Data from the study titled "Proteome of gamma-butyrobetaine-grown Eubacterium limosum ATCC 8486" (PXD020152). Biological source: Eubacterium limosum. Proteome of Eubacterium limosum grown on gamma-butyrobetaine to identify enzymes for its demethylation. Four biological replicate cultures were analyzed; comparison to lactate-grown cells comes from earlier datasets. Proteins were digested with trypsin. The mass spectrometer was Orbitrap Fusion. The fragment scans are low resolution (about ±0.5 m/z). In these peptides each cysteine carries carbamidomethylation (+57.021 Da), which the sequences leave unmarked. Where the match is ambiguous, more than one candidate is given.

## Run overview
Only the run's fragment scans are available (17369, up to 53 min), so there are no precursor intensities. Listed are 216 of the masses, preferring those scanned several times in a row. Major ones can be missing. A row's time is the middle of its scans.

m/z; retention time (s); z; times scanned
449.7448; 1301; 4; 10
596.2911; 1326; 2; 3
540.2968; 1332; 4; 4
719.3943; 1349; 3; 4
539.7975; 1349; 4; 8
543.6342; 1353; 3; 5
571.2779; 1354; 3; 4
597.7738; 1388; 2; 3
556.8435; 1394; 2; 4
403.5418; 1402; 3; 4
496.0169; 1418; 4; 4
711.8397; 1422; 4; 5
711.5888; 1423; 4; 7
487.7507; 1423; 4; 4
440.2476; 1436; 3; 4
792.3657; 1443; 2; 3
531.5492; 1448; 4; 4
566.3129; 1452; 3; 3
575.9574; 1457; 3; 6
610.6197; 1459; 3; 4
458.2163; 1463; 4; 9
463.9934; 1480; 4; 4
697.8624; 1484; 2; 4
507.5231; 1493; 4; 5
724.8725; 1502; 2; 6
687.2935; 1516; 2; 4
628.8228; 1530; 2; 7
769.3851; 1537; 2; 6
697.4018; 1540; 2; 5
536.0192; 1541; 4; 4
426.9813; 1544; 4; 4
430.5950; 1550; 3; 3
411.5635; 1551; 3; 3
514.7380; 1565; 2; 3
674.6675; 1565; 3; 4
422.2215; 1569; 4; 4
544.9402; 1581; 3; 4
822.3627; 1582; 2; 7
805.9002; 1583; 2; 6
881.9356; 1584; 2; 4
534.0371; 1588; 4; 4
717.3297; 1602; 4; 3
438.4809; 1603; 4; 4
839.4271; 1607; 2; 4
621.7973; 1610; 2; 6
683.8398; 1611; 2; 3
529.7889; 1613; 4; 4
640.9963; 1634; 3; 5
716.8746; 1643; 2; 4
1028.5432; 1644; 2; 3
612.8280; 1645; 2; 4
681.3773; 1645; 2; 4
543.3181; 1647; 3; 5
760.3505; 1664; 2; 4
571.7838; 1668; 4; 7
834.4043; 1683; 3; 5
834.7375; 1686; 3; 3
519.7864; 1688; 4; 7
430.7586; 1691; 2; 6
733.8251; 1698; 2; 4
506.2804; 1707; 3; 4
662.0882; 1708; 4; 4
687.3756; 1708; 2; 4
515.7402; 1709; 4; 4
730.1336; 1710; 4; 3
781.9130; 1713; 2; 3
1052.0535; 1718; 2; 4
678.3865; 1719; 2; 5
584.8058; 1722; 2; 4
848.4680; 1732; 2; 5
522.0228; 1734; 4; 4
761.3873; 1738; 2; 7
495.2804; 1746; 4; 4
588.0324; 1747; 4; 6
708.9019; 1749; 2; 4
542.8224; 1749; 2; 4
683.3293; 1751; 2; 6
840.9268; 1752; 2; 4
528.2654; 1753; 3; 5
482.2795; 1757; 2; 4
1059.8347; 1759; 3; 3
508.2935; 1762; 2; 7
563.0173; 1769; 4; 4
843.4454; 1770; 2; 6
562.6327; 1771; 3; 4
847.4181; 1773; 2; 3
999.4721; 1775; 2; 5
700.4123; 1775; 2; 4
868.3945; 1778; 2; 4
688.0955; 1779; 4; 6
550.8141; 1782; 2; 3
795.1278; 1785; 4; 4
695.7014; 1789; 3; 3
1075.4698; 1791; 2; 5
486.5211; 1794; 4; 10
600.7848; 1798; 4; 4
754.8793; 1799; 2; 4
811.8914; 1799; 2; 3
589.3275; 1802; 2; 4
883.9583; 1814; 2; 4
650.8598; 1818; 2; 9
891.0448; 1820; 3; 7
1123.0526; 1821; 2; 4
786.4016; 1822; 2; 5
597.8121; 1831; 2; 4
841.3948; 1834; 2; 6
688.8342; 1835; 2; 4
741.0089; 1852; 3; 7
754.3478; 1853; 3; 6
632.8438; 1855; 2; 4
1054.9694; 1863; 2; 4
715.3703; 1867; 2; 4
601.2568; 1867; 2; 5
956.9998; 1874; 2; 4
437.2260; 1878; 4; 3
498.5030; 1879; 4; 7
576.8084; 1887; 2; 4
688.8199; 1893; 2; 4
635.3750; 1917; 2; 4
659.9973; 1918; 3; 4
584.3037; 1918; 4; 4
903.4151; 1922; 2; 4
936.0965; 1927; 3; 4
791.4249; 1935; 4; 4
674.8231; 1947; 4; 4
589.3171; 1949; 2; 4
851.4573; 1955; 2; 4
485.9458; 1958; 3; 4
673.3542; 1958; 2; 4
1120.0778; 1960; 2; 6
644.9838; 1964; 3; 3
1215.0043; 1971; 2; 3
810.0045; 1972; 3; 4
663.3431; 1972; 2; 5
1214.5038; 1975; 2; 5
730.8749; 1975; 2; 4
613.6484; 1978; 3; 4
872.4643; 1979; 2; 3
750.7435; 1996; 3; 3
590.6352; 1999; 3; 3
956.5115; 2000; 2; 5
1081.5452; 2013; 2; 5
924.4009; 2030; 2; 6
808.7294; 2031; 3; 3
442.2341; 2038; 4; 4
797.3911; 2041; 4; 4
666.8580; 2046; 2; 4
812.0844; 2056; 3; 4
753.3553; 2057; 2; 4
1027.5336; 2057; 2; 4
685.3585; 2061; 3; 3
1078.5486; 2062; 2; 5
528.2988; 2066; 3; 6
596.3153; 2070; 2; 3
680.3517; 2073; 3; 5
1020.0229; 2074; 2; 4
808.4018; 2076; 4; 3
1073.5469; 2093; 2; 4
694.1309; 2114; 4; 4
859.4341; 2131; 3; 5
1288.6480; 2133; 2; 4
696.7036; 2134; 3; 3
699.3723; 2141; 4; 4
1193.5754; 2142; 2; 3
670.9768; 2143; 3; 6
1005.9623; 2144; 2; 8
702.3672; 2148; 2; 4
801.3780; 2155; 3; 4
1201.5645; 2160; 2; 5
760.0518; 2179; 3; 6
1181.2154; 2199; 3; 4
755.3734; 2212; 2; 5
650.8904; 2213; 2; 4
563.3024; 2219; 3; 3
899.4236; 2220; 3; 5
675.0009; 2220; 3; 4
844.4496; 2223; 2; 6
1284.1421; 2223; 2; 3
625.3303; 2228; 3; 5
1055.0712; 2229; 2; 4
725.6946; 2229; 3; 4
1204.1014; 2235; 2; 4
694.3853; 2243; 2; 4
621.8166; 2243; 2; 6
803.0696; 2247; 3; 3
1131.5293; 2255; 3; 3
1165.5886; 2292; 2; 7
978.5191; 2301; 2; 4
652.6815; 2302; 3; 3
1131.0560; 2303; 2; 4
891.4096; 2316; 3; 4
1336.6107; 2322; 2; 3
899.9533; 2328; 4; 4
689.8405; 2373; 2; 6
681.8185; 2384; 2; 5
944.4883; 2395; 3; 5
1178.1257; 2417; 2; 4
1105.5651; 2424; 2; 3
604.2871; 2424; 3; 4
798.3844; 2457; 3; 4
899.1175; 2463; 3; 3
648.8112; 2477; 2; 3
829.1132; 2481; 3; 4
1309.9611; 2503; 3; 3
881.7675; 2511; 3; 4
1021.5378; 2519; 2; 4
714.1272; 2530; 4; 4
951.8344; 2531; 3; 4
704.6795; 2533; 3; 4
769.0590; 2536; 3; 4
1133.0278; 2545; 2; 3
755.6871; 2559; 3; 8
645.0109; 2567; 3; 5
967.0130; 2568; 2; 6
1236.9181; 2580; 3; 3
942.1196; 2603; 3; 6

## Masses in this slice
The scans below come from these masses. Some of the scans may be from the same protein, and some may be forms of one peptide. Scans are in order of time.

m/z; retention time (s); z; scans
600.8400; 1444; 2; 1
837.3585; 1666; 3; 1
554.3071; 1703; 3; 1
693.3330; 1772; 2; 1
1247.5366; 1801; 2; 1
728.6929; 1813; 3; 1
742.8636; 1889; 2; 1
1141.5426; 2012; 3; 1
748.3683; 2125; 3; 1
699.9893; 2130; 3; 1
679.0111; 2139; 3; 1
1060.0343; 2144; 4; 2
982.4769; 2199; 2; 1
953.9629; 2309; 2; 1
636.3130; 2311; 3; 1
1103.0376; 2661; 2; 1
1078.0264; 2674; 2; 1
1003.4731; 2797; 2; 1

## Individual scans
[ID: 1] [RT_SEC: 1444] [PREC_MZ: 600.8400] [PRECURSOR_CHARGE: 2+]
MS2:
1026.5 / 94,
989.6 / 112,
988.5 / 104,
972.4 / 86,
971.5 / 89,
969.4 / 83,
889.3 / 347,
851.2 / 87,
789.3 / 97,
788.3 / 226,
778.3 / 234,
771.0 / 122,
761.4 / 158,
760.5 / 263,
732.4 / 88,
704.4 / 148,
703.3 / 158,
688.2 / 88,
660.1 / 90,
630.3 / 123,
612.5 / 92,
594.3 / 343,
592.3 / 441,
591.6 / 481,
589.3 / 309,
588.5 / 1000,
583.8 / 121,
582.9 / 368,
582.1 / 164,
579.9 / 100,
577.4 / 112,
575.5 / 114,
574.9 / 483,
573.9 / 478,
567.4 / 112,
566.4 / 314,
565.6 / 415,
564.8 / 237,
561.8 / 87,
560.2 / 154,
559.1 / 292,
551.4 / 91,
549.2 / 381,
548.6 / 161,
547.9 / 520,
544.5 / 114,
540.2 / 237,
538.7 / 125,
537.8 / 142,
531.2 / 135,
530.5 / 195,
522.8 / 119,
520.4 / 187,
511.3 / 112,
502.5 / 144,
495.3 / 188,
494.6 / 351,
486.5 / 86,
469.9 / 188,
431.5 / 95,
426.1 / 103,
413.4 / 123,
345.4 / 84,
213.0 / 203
Proposed sequence: VLVTGSNGQLGR (firm, 99%)
Labelled peaks: {"y8": 788.3, "y9": 889.3, "y10": 988.5, "y10++": 494.6, "y11++": 551.4, "b2": 213.0, "b10": 969.4, "b11": 1026.5, "precursor-H2O++": 591.6, "y8 13C": 789.3}

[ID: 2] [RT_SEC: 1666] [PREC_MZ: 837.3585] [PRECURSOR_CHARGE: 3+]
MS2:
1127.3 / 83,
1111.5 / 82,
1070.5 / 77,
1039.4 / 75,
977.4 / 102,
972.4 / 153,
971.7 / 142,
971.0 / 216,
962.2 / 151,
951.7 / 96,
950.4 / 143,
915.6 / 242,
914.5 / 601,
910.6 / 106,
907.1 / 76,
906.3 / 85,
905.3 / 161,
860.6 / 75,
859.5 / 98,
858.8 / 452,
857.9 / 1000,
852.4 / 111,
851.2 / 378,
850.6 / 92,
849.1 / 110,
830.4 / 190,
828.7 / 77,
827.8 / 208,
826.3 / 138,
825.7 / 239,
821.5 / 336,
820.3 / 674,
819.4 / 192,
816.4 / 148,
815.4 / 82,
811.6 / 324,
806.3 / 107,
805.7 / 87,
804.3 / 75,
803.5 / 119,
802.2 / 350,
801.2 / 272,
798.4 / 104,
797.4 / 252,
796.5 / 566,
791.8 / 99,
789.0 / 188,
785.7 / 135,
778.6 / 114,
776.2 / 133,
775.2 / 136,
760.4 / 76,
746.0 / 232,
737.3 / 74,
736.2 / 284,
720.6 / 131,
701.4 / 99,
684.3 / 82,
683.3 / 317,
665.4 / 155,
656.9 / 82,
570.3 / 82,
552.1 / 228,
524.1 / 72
Proposed sequence: EEPDVIINCGAM(+15.99)TNVDGCETNR (good, 90%)
Labelled peaks: {"y6": 736.2, "y7": 851.2, "y8": 950.4, "y11++": 656.9, "y13++": 720.6, "y15++": 857.9, "y16++": 914.5, "y17++": 971.0, "b5": 570.3, "b6": 683.3, "b7": 796.5, "b9": 1070.5, "b10": 1127.3, "b15++": 830.4, "b20++": 1111.5, "b6 13C": 684.3, "y6 13C": 737.3, "b7 13C": 797.4, "y7 13C": 852.4}

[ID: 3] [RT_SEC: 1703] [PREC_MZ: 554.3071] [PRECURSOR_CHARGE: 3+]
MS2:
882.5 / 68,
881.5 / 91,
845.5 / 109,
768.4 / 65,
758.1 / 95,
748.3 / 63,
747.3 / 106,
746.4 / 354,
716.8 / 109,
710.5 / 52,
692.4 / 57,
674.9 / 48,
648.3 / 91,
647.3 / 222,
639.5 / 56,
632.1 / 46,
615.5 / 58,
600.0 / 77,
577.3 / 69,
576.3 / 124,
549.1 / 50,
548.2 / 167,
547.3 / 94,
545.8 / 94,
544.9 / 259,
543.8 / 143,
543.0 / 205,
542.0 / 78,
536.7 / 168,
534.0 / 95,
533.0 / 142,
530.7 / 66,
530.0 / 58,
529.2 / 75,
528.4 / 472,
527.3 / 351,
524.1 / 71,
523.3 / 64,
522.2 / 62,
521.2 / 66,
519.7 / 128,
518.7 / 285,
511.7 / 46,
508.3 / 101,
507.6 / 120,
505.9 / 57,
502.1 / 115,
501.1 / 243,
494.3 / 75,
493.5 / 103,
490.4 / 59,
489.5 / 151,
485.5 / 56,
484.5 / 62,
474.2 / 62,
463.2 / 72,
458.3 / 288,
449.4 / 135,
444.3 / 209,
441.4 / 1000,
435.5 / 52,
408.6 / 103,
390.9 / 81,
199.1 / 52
Proposed sequence: RKEDSSLVVALNAMK (firm, 99%)
Labelled peaks: {"y4": 463.2, "y5": 576.3, "y6": 647.3, "y7": 746.4, "y8": 845.5, "y10++": 523.3, "b7++": 408.6, "b8++": 458.3, "b11++": 600.0, "b13++": 692.4, "b14++": 758.1, "b8-H2O++": 449.4, "y6 13C": 648.3, "y7 13C": 747.3}

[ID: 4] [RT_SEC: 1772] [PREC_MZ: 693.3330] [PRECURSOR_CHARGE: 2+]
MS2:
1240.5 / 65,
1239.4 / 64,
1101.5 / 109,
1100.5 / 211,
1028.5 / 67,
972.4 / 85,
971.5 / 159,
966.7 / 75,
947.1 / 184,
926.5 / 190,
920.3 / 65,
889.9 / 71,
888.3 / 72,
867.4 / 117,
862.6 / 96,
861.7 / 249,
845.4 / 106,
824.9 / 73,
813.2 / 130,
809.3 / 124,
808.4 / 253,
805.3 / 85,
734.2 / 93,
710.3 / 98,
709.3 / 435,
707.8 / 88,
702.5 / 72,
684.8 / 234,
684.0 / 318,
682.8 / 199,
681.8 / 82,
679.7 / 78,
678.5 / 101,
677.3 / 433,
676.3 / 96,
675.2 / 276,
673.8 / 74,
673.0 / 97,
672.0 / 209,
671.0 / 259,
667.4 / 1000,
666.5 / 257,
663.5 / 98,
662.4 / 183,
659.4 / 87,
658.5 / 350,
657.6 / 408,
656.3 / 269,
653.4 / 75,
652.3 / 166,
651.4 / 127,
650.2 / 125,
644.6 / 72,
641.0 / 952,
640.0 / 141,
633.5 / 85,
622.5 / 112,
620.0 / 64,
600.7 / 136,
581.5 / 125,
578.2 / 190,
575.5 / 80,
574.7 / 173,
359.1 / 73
Proposed sequence: DAVEYVGADAFTK (firm, 99%)
Labelled peaks: {"y6": 652.3, "y7": 709.3, "y8": 808.4, "y9": 971.5, "y10": 1100.5, "b5": 578.2, "b6": 677.3, "b7": 734.2, "b8": 805.3, "b9": 920.3, "b12": 1239.4, "precursor-H2O++": 684.0, "y6 13C": 653.4, "b6 13C": 678.5, "y7 13C": 710.3, "y8 13C": 809.3, "y9 13C": 972.4, "y10 13C": 1101.5}

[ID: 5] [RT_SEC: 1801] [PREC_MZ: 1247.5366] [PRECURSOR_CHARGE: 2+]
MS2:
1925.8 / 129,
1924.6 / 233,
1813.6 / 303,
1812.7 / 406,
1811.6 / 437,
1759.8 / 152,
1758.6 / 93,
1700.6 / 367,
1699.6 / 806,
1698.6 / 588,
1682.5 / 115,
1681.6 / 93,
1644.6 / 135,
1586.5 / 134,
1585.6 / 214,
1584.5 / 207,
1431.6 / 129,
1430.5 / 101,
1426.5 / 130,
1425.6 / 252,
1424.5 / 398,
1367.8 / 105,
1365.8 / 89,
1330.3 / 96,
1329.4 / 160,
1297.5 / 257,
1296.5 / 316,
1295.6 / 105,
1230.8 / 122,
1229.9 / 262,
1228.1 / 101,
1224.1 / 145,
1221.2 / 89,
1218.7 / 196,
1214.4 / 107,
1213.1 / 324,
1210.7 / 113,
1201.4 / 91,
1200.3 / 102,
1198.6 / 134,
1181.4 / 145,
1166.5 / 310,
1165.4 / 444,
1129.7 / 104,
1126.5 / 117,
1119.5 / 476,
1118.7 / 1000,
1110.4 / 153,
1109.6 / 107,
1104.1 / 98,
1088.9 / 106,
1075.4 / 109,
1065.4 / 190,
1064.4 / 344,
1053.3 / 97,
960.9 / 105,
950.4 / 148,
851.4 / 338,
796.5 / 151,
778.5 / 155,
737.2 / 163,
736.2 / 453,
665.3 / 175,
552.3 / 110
Relative to scan 2, this peptide measures about 16.00 Da lighter. Shared peaks include that scan's b7, y6, y7 and y8.
Proposed sequence: EEPDVIINCGAMTNVDGCETNR (firm, 99%)
Labelled peaks: {"y6": 736.2, "y7": 851.4, "y8": 950.4, "y9": 1064.4, "y10": 1165.4, "y11": 1296.5, "y13": 1424.5, "y14": 1584.5, "y15": 1698.6, "y16": 1811.6, "y17": 1924.6, "y20++": 1118.7, "b7": 796.5, "b11": 1198.6, "b13": 1430.5, "b16": 1758.6, "y15-NH3": 1681.6, "b5-H2O": 552.3, "b6-H2O": 665.3, "b7-H2O": 778.5, "b9-NH3": 1053.3, "b10-NH3": 1110.4, "b11-NH3": 1181.4, "y20-H2O++ or b10-H2O": 1109.6, "y6 13C": 737.2, "y9 13C": 1065.4, "y10 13C": 1166.5, "y11 13C": 1297.5, "y13 13C": 1425.6, "y14 13C": 1585.6, "y15-NH3 13C": 1682.5, "y16 13C": 1812.7, "y17 13C": 1925.8}

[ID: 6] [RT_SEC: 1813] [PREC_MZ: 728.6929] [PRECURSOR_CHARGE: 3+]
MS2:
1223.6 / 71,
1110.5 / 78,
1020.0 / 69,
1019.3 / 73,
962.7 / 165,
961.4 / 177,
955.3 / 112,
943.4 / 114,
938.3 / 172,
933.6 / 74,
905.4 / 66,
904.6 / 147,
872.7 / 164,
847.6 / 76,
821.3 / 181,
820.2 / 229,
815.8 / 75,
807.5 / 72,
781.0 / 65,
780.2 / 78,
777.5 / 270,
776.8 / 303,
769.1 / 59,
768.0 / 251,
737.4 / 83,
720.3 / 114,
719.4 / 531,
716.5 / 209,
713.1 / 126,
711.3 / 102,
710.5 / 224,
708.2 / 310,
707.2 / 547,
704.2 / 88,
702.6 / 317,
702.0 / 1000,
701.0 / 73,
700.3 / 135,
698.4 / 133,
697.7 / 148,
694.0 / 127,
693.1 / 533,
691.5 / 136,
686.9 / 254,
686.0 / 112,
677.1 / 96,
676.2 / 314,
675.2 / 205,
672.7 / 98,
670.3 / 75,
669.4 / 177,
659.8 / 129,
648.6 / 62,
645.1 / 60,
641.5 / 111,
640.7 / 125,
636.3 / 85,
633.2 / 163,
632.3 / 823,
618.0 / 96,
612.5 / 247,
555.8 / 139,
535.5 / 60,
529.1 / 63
Proposed sequence: MEILAAHCALLGGSQPCVEK (firm, 99%)
Labelled peaks: {"y5": 632.3, "y7": 847.6, "y8": 904.6, "y9": 961.4, "b10": 1110.5, "b10++": 555.8, "b11": 1223.6, "b11++": 612.5, "b13++": 669.4, "b14++": 713.1, "b15++": 776.8, "b18++": 955.3, "y9-H2O": 943.4, "b15-H2O++": 768.0, "y5 13C": 633.2}

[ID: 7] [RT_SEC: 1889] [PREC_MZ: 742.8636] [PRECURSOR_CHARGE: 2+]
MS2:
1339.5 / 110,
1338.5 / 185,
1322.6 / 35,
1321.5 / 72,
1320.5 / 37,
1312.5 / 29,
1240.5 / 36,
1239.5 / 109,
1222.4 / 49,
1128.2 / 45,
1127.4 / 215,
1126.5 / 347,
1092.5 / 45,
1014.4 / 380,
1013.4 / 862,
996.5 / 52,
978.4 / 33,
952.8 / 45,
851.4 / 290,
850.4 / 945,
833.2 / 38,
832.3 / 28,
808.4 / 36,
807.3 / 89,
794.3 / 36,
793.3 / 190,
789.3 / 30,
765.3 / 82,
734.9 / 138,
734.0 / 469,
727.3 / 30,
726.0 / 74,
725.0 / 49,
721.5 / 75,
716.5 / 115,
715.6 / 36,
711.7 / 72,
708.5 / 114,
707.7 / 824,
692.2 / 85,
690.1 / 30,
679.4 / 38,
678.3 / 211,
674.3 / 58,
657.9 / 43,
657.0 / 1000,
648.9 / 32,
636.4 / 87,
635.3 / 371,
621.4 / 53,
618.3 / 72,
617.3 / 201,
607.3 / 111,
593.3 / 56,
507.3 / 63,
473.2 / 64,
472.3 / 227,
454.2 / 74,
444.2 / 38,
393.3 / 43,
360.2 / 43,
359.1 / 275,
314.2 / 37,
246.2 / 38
Proposed sequence: TAWLYGDGNNFVK (firm, 99%)
Labelled peaks: {"y2": 246.2, "y3": 393.3, "y4": 507.3, "y5": 621.4, "y6": 678.3, "y7": 793.3, "y8": 850.4, "y9": 1013.4, "y10": 1126.5, "y11": 1312.5, "y11++": 657.0, "b3": 359.1, "b4": 472.3, "b5": 635.3, "b7": 807.3, "b9": 978.4, "b10": 1092.5, "b11": 1239.5, "b12": 1338.5, "y8-H2O": 832.3, "y8-NH3": 833.2, "y9-NH3": 996.5, "b4-H2O": 454.2, "b5-H2O": 617.3, "b6-H2O": 674.3, "b7-H2O": 789.3, "b11-NH3": 1222.4, "b12-H2O": 1320.5, "b12-NH3": 1321.5, "a4": 444.2, "a5": 607.3, "b6 or y12++": 692.2, "precursor-H2O++": 734.0, "b3 13C": 360.2, "b4 13C": 473.2, "b5-H2O 13C": 618.3, "b5 13C": 636.4, "y6 13C": 679.4, "y7 13C": 794.3, "b7 13C": 808.4, "y8 13C": 851.4, "y9 13C": 1014.4, "y10 13C": 1127.4, "b11 13C": 1240.5, "b12-NH3 13C": 1322.6, "b12 13C": 1339.5}

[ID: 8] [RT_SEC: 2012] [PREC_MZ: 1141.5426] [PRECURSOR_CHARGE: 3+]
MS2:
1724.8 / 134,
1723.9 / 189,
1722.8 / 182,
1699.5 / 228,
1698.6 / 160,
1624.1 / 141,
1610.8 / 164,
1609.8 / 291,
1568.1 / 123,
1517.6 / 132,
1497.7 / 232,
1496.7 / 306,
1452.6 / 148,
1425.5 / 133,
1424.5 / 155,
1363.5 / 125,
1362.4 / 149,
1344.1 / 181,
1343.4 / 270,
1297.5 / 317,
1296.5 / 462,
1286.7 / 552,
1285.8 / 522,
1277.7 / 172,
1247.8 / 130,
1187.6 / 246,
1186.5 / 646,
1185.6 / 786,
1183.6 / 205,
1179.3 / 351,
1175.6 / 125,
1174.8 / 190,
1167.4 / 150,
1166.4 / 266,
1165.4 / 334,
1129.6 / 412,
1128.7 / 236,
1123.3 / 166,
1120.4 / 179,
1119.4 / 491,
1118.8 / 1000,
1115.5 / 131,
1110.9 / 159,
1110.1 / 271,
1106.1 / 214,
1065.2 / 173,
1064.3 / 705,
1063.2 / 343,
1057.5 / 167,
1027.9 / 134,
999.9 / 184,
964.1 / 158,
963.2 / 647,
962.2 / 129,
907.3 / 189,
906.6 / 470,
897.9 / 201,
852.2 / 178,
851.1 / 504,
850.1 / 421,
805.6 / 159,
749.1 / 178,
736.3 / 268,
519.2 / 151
Proposed sequence: AAISEIITKEEPDVIINCGAMTNVDGCETNR picked at isotope +2 (good, 95%)
Labelled peaks: {"y4": 519.2, "y6": 736.3, "y7": 851.1, "y9": 1064.3, "y10": 1165.4, "y11": 1296.5, "y13": 1424.5, "y15": 1698.6, "y15++": 850.1, "y16++": 906.6, "y17++": 963.2, "y20++": 1118.8, "y22++": 1247.8, "b11": 1185.6, "b14": 1496.7, "b14++": 749.1, "b15": 1609.8, "b15++": 805.6, "b16": 1722.8, "b19++": 1027.9, "b20++": 1063.2, "b21++": 1128.7, "b22++": 1179.3, "b24++": 1285.8, "b25++": 1343.4, "b30++": 1624.1, "y7 13C": 852.2, "y9 13C": 1065.2, "y10 13C": 1166.4, "b11 13C": 1186.5, "y11 13C": 1297.5, "y13 13C": 1425.5, "b14 13C": 1497.7, "b15 13C": 1610.8, "b16 13C": 1723.9}

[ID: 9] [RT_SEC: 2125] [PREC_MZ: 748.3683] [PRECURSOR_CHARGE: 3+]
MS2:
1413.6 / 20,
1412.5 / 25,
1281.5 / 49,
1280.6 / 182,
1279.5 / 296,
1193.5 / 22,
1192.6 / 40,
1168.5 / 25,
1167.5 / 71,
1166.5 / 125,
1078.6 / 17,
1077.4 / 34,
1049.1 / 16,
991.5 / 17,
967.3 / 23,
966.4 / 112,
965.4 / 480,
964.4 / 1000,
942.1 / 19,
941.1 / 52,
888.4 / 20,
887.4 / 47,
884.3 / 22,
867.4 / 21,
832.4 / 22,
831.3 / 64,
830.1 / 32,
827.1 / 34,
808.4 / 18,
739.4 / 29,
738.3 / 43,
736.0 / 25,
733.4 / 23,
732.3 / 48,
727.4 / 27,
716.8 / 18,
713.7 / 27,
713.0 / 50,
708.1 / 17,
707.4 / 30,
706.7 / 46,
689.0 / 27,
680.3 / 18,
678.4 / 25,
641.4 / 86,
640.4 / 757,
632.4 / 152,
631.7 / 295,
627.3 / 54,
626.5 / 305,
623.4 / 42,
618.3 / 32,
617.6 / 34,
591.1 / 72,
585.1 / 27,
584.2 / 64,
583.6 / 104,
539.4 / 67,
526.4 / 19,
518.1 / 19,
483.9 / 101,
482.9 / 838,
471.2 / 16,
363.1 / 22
Proposed sequence: DKNINFVGYDIPEFDITDK (firm, 99%)
Labelled peaks: {"y3": 363.1, "y5": 591.1, "y6": 738.3, "y7": 867.4, "y8": 964.4, "y8++": 482.9, "y9": 1077.4, "y9++": 539.4, "y10": 1192.6, "y11++": 678.4, "y12": 1412.5, "y12++": 706.7, "b4": 471.2, "b6": 732.3, "b7": 831.3, "b8": 888.4, "b10": 1166.5, "b10++": 583.6, "b11": 1279.5, "b11++": 640.4, "b15++": 884.3, "b16++": 941.1, "b11-NH3++ or b11-H2O++": 631.7, "b6 13C": 733.4, "b7 13C": 832.4, "y8 13C": 965.4, "y9 13C": 1078.6, "b10 13C": 1167.5, "y10 13C": 1193.5, "b11 13C": 1280.6, "y12 13C": 1413.6}

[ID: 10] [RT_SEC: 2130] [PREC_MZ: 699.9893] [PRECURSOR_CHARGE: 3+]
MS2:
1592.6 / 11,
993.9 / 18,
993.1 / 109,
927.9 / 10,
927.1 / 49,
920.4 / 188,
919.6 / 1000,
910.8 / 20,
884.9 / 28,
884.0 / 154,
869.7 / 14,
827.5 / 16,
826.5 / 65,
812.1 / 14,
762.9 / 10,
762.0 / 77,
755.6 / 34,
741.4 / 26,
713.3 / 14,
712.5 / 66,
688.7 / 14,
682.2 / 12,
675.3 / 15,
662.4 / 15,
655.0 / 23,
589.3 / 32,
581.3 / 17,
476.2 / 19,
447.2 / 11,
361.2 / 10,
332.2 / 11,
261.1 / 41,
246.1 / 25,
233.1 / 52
Proposed sequence: LFADEVDFDRDWLDDAR (firm, 99%)
Labelled peaks: {"y2": 246.1, "y3": 361.2, "y4": 476.2, "y5": 589.3, "y10++": 655.0, "y11++": 712.5, "y12++": 762.0, "y13++": 826.5, "y14++": 884.0, "y15++": 919.6, "y16++": 993.1, "b2": 261.1, "b3": 332.2, "b6": 675.3, "b12++": 755.6, "b15++": 927.1, "a2": 233.1}

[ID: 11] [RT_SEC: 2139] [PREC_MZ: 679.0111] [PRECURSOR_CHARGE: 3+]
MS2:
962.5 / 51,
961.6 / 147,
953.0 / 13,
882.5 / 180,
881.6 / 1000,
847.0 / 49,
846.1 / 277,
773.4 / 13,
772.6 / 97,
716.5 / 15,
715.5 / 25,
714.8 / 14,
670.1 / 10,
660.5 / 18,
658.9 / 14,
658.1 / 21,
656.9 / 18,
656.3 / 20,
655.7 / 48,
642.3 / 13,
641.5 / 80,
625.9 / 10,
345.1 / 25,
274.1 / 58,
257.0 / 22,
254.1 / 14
Proposed sequence: ICAFDINEEVLEDALRK (good, 90%)
Labelled peaks: {"y13++": 772.6, "y14++": 846.1, "y15++": 881.6, "y16++": 961.6, "y16+++": 641.5, "b2": 274.1, "b3": 345.1}

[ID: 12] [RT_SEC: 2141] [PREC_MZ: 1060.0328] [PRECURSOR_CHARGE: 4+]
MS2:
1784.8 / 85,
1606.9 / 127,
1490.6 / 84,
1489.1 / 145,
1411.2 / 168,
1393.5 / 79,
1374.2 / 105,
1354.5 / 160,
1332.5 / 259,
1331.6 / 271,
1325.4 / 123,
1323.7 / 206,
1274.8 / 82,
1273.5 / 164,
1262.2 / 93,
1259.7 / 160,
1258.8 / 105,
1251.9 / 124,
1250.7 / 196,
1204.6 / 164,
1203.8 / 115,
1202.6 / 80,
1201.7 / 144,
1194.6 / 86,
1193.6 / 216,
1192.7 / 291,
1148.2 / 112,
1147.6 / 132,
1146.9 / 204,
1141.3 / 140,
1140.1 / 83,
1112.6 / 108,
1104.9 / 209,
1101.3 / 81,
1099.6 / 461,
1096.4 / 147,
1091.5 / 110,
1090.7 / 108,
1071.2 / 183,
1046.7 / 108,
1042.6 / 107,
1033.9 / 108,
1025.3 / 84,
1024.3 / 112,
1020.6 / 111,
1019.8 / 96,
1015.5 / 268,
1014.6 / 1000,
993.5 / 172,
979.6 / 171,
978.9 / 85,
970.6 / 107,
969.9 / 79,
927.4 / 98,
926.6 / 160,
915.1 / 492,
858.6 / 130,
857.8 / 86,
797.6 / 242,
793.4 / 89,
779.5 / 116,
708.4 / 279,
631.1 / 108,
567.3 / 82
Proposed sequence: EKDIVLVQVSTDYVFDGEGIAQN(+0.98)GQLRPYVETDPVDPK picked at isotope +2 (fair, 70%); else EKDIVLVQVSTDYVFDGEGIAQNGQ(+0.98)LRPYVETDPVDPK picked at isotope +2 (speculative, 5%); else something unlisted (speculative, 25%)
Labelled peaks under the best match: {"y11": 1259.7, "y16++": 915.1, "y18++": 1014.6, "y20++": 1099.6, "y22++": 1192.7, "y24++": 1323.7, "b7": 797.6, "b13": 1490.6, "b16++": 926.6, "b20++": 1104.9, "b21++": 1140.1, "b22++": 1204.6, "b25++": 1354.5, "b26++": 1411.2, "b27++": 1489.1, "b36+++": 1331.6, "b5-H2O": 567.3, "b7-H2O": 779.5, "y12++ or y19-H2O+++": 708.4, "y19++ or y29+++": 1071.2}

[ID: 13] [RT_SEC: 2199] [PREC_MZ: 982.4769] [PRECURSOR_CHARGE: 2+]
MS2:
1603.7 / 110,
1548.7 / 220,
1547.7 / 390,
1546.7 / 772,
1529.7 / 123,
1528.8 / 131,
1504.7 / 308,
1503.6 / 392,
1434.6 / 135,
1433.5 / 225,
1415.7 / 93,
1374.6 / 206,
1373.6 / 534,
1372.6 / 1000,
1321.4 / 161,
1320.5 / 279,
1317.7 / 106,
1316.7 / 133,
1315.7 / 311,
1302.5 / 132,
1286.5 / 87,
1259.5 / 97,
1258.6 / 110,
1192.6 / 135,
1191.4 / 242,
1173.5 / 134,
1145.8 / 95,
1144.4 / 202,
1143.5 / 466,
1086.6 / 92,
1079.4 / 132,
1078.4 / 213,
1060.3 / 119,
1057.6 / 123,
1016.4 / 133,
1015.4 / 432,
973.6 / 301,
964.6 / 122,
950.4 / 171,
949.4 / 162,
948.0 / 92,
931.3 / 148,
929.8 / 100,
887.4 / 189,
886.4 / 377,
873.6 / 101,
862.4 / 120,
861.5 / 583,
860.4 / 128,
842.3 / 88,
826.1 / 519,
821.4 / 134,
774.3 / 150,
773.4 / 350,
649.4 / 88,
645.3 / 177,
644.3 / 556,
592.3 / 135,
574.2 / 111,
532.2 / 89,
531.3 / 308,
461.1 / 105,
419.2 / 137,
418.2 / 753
Proposed sequence: EIAFMGGDGAELELIGDAR (firm, 99%)
Labelled peaks: {"y4": 418.2, "y5": 531.3, "y6": 644.3, "y7": 773.4, "y8": 886.4, "y9": 1015.4, "y10": 1086.6, "y11": 1143.5, "y12": 1258.6, "y13": 1315.7, "y14": 1372.6, "y15": 1503.6, "y16++": 826.1, "y17++": 861.5, "b4": 461.1, "b5": 592.3, "b8": 821.4, "b10": 949.4, "b11": 1078.4, "b12": 1191.4, "b13": 1320.5, "b14": 1433.5, "b15": 1546.7, "b16": 1603.7, "b5-H2O": 574.2, "b9-H2O": 860.4, "b10-H2O": 931.3, "b11-H2O": 1060.3, "b12-H2O": 1173.5, "b13-H2O": 1302.5, "b14-H2O": 1415.7, "b6 or y13-H2O++": 649.4, "precursor-H2O++": 973.6, "y4 13C": 419.2, "y5 13C": 532.2, "y6 13C": 645.3, "y7 13C": 774.3, "y8 13C": 887.4, "y9 13C": 1016.4, "b11 13C": 1079.4, "y11 13C": 1144.4, "b12 13C": 1192.6, "y12 13C": 1259.5, "y13 13C": 1316.7, "b13 13C": 1321.4, "y14 13C": 1373.6, "b14 13C": 1434.6, "y15 13C": 1504.7, "b15 13C": 1547.7}

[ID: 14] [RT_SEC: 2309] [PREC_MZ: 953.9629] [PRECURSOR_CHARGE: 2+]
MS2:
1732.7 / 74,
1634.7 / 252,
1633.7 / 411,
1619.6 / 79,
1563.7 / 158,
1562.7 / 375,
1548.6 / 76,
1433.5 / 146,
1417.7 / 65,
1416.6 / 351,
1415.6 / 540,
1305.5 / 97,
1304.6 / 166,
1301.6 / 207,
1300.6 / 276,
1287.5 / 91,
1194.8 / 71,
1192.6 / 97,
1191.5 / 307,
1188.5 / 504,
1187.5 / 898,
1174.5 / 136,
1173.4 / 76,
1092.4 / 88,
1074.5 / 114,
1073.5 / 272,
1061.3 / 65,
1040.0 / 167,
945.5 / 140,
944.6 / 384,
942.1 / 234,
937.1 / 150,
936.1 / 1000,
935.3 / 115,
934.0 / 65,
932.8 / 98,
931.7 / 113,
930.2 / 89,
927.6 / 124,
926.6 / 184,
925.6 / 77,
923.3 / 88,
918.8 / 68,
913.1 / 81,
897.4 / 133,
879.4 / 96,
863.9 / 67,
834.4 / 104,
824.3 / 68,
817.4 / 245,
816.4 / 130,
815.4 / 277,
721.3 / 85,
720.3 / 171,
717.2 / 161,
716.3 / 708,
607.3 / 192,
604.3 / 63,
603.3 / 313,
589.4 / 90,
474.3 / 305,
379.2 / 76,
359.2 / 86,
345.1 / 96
Proposed sequence: ICAFDINEEVLEDALR (firm, 99%)
Labelled peaks: {"y3": 359.2, "y4": 474.3, "y5": 603.3, "y6": 716.3, "y7": 815.4, "y8": 944.6, "y9": 1073.5, "y10": 1187.5, "y11": 1300.6, "y12": 1415.6, "y13": 1562.7, "y14": 1633.7, "y15++": 897.4, "b3": 345.1, "b5": 607.3, "b6": 720.3, "b7": 834.4, "b9": 1092.4, "b10": 1191.5, "b11": 1304.6, "b12": 1433.5, "b13": 1548.6, "b14": 1619.6, "b15": 1732.7, "b10-H2O": 1173.4, "b10-NH3": 1174.5, "b11-NH3": 1287.5, "y14++ or b7-NH3": 817.4, "y5 13C": 604.3, "y6 13C": 717.2, "b6 13C": 721.3, "y8 13C": 945.5, "y9 13C": 1074.5, "y10 13C": 1188.5, "b10 13C": 1192.6, "y11 13C": 1301.6, "b11 13C": 1305.5, "y12 13C": 1416.6, "y13 13C": 1563.7, "y14 13C": 1634.7}

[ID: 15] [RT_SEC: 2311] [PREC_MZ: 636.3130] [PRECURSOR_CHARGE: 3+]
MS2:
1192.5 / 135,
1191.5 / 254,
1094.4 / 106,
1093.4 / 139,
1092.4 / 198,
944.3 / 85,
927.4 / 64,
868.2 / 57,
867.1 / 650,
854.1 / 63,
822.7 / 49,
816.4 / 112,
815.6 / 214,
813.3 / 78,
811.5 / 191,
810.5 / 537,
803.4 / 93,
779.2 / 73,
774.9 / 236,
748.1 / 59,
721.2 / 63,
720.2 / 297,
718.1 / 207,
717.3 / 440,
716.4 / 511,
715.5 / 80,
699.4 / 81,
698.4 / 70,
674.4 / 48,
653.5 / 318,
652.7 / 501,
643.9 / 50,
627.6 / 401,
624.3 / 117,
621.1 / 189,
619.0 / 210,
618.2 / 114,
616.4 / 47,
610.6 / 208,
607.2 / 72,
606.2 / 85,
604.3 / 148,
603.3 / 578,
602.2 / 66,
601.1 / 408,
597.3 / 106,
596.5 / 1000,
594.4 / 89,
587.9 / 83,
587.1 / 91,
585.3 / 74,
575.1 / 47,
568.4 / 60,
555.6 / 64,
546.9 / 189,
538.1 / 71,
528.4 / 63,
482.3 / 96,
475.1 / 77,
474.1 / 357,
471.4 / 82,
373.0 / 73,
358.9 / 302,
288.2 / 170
The same neutral mass as scan 14, in a different charge state and at about the same time. Recurring here: that scan's b5, b6, b9, b10, y4, y5 and y6.
Proposed sequence: ICAFDINEEVLEDALR (firm, 99%)
Labelled peaks: {"y2": 288.2, "y4": 474.1, "y5": 603.3, "y6": 716.4, "y6++": 358.9, "y10++": 594.4, "b5": 607.2, "b6": 720.2, "b8++": 482.3, "b9": 1092.4, "b9++": 546.9, "b10": 1191.5, "b10++": 596.5, "b11++": 652.7, "b13++": 774.9, "b14++": 810.5, "b15++": 867.1, "y6-H2O": 698.4, "y8-NH3": 927.4, "y9-H2O++": 528.4, "b11-H2O++": 643.9, "y12-H2O++ or y6-NH3": 699.4, "y4 13C": 475.1, "y5 13C": 604.3, "b6 13C": 721.2, "b9 13C": 1093.4, "b10 13C": 1192.5}

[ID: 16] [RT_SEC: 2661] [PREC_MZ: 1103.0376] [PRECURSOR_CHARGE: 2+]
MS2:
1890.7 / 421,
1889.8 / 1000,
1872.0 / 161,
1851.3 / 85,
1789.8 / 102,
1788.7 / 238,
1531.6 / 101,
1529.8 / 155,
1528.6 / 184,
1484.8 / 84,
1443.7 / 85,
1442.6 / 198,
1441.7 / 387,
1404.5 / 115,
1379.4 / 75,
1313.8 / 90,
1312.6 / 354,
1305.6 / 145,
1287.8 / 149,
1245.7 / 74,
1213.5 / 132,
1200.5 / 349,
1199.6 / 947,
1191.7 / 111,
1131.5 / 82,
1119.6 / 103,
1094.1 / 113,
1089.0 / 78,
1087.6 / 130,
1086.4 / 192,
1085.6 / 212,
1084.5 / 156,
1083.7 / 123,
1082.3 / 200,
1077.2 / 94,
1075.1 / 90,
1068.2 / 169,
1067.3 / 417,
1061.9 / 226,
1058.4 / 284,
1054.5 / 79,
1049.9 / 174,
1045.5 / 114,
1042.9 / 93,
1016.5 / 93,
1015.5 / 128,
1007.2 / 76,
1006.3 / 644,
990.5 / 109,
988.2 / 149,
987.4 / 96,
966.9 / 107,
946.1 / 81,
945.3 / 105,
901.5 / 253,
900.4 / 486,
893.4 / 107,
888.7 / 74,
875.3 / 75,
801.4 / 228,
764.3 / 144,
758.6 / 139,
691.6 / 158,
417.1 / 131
Proposed sequence: AKELDMLVDAILESMETPEA (firm, 99%)
Labelled peaks: {"y4": 417.1, "y7": 764.3, "y8": 893.4, "y9": 1006.3, "y10": 1119.6, "y12": 1305.6, "y13": 1404.5, "y19++": 1067.3, "b7": 801.4, "b8": 900.4, "b9": 1015.5, "b11": 1199.6, "b12": 1312.6, "b13": 1441.7, "b14": 1528.6, "b16": 1788.7, "b17": 1889.8, "y8-H2O": 875.3, "a9": 987.4, "precursor-H2O++": 1094.1, "b8 13C": 901.5, "y9 13C": 1007.2, "b9 13C": 1016.5, "b11 13C": 1200.5, "b12 13C": 1313.8, "b13 13C": 1442.6, "b14 13C": 1529.8, "b16 13C": 1789.8, "b17 13C": 1890.7}

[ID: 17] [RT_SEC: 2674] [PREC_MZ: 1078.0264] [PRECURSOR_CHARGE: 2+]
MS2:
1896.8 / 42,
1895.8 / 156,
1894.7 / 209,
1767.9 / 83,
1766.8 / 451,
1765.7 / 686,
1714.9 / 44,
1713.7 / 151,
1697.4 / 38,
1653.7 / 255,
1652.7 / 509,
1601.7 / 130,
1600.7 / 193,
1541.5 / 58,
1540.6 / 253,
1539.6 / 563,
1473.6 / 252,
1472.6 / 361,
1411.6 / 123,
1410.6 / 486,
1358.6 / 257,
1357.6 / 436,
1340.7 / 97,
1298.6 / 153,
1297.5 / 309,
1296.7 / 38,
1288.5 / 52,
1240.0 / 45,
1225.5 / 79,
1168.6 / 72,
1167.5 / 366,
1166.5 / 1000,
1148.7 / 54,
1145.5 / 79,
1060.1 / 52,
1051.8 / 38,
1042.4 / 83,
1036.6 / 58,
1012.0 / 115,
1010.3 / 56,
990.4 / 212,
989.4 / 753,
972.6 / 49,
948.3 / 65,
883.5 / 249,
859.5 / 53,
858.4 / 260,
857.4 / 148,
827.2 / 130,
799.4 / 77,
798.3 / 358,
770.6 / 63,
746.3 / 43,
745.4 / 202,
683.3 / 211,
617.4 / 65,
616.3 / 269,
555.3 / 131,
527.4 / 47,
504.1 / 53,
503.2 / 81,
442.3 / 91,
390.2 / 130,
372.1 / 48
Proposed sequence: FFFIQDPDGVMLELIEQN (firm, 99%)
Labelled peaks: {"y3": 390.2, "y4": 503.2, "y5": 616.3, "y6": 745.4, "y7": 858.4, "y8": 989.4, "y10": 1145.5, "y12": 1357.6, "y13": 1472.6, "y14": 1600.7, "y15": 1713.7, "b3": 442.3, "b4": 555.3, "b5": 683.3, "b6": 798.3, "b8": 1010.3, "b10": 1166.5, "b11": 1297.5, "b12": 1410.6, "b13": 1539.6, "b14": 1652.7, "b15": 1765.7, "y3-H2O": 372.1, "y5 13C": 617.4, "y6 13C": 746.3, "b6 13C": 799.4, "y7 13C": 859.5, "y8 13C": 990.4, "b10 13C": 1167.5, "b11 13C": 1298.6, "y12 13C": 1358.6, "b12 13C": 1411.6, "y13 13C": 1473.6, "b13 13C": 1540.6, "y14 13C": 1601.7, "b14 13C": 1653.7, "y15 13C": 1714.9, "b15 13C": 1766.8}

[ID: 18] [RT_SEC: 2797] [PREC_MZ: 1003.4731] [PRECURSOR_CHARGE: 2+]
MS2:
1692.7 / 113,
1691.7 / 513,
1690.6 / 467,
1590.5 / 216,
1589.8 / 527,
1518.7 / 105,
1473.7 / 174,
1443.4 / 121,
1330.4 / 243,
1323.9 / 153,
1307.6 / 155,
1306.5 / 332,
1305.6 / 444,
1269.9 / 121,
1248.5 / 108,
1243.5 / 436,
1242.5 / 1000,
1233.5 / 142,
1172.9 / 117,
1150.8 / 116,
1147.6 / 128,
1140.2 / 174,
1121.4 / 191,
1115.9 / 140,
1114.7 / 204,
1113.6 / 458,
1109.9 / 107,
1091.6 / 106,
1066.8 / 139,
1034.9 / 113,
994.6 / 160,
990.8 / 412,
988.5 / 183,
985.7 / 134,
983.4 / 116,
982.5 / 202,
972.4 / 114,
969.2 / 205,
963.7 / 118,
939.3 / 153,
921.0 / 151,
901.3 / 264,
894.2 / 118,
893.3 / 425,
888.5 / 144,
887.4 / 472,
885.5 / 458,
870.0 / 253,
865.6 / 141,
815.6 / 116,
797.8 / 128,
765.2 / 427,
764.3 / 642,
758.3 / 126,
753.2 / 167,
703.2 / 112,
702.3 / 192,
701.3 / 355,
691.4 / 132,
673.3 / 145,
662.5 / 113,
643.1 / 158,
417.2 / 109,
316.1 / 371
Against scan 16, the neutral mass is about 199.13 Da lighter. Shared peaks include that scan's y4, y7, y8 and y12. Shifted by that mass: that scan's b8 to 701.3 (b6 here), b12 to 1113.6 (b10 here), b13 to 1242.5 (b11 here), b16 to 1589.8 (b14 here), b17 to 1690.6 (b15 here).
Proposed sequence: ELDMLVDAILESMETPEA (good, 90%)
Labelled peaks: {"y3": 316.1, "y4": 417.2, "y7": 764.3, "y8": 893.3, "y12": 1305.6, "b6": 701.3, "b8": 887.4, "b10": 1113.6, "b11": 1242.5, "b14": 1589.8, "b15": 1690.6, "y9-H2O": 988.5, "b9-H2O": 982.5, "a6": 673.3, "precursor-H2O++": 994.6, "b6 13C": 702.3, "b8 13C": 888.5, "y8 13C": 894.2, "b9-H2O 13C": 983.4, "b10 13C": 1114.7, "b11 13C": 1243.5, "y12 13C": 1306.5, "b15 13C": 1691.7}

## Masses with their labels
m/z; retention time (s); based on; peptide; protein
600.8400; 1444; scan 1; VLVTGSNGQLGR; dTDP-4-dehydrorhamnose reductase (A0AAC9QTI0)
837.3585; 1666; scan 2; EEPDVIINCGAM(+15.99)TNVDGCETNR; dTDP-4-dehydrorhamnose reductase (A0AAC9QTI0)
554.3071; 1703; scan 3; RKEDSSLVVALNAMK; plsX
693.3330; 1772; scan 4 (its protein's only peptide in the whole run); DAVEYVGADAFTK; Cobalamin-dependent protein (A0AAC9QS86) (rests on one peptide)
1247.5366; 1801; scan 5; EEPDVIINCGAMTNVDGCETNR; dTDP-4-dehydrorhamnose reductase (A0AAC9QTI0)
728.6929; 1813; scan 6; MEILAAHCALLGGSQPCVEK; cbiD
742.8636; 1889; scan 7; TAWLYGDGNNFVK; dTDP-4-dehydrorhamnose reductase (A0AAC9QTI0)
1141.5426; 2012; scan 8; AAISEIITKEEPDVIINCGAMTNVDGCETNR picked at isotope +2; dTDP-4-dehydrorhamnose reductase (A0AAC9QTI0)
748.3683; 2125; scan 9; DKNINFVGYDIPEFDITDK; dTDP-4-dehydrorhamnose reductase (A0AAC9QTI0)
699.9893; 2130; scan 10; LFADEVDFDRDWLDDAR; FprA family A-type flavoprotein (A0AAC9QWE3)
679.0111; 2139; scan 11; ICAFDINEEVLEDALRK; Prephenate dehydrogenase (A0AAC9QRV0)
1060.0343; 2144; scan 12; EKDIVLVQVSTDYVFDGEGIAQN(+0.98)GQLRPYVETDPVDPK picked at isotope +2 (uncertain); dTDP-4-dehydrorhamnose reductase (A0AAC9QTI0), if the peptide is right
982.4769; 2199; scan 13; EIAFMGGDGAELELIGDAR; VOC family protein (A0ABT5UU17)
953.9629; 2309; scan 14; ICAFDINEEVLEDALR; Prephenate dehydrogenase (A0AAC9QRV0)
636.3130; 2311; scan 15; ICAFDINEEVLEDALR; Prephenate dehydrogenase (A0AAC9QRV0)
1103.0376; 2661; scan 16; AKELDMLVDAILESMETPEA; FprA family A-type flavoprotein (A0AAC9QWE3)
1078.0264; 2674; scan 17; FFFIQDPDGVMLELIEQN; VOC family protein (A0ABT5UU17)
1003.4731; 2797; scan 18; ELDMLVDAILESMETPEA; FprA family A-type flavoprotein (A0AAC9QWE3)

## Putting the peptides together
- Scans 1, 2, 5, 7, 8 and 9: 5 peptides of dTDP-4-dehydrorhamnose reductase (B2M23_07215, A0AAC9QTI0). These scans cover residues 3-14, 22-71 and 154-166 of its 287 residues. Scan 12 may belong here too.
- Scans 10, 16 and 18: 3 peptides of FprA family A-type flavoprotein (B2M23_14785, A0AAC9QWE3). These scans cover residues 179-195 and 388-407 of its 407 residues.
- Scans 11, 14 and 15: 2 peptides of Prephenate dehydrogenase (B2M23_03870, A0AAC9QRV0). These scans cover residues 33-49 of its 300 residues.
- Scans 13 and 17: 2 peptides of VOC family protein (PTZ04_19520, A0ABT5UU17). These scans cover residues 55-73 and 119-136 of its 136 residues.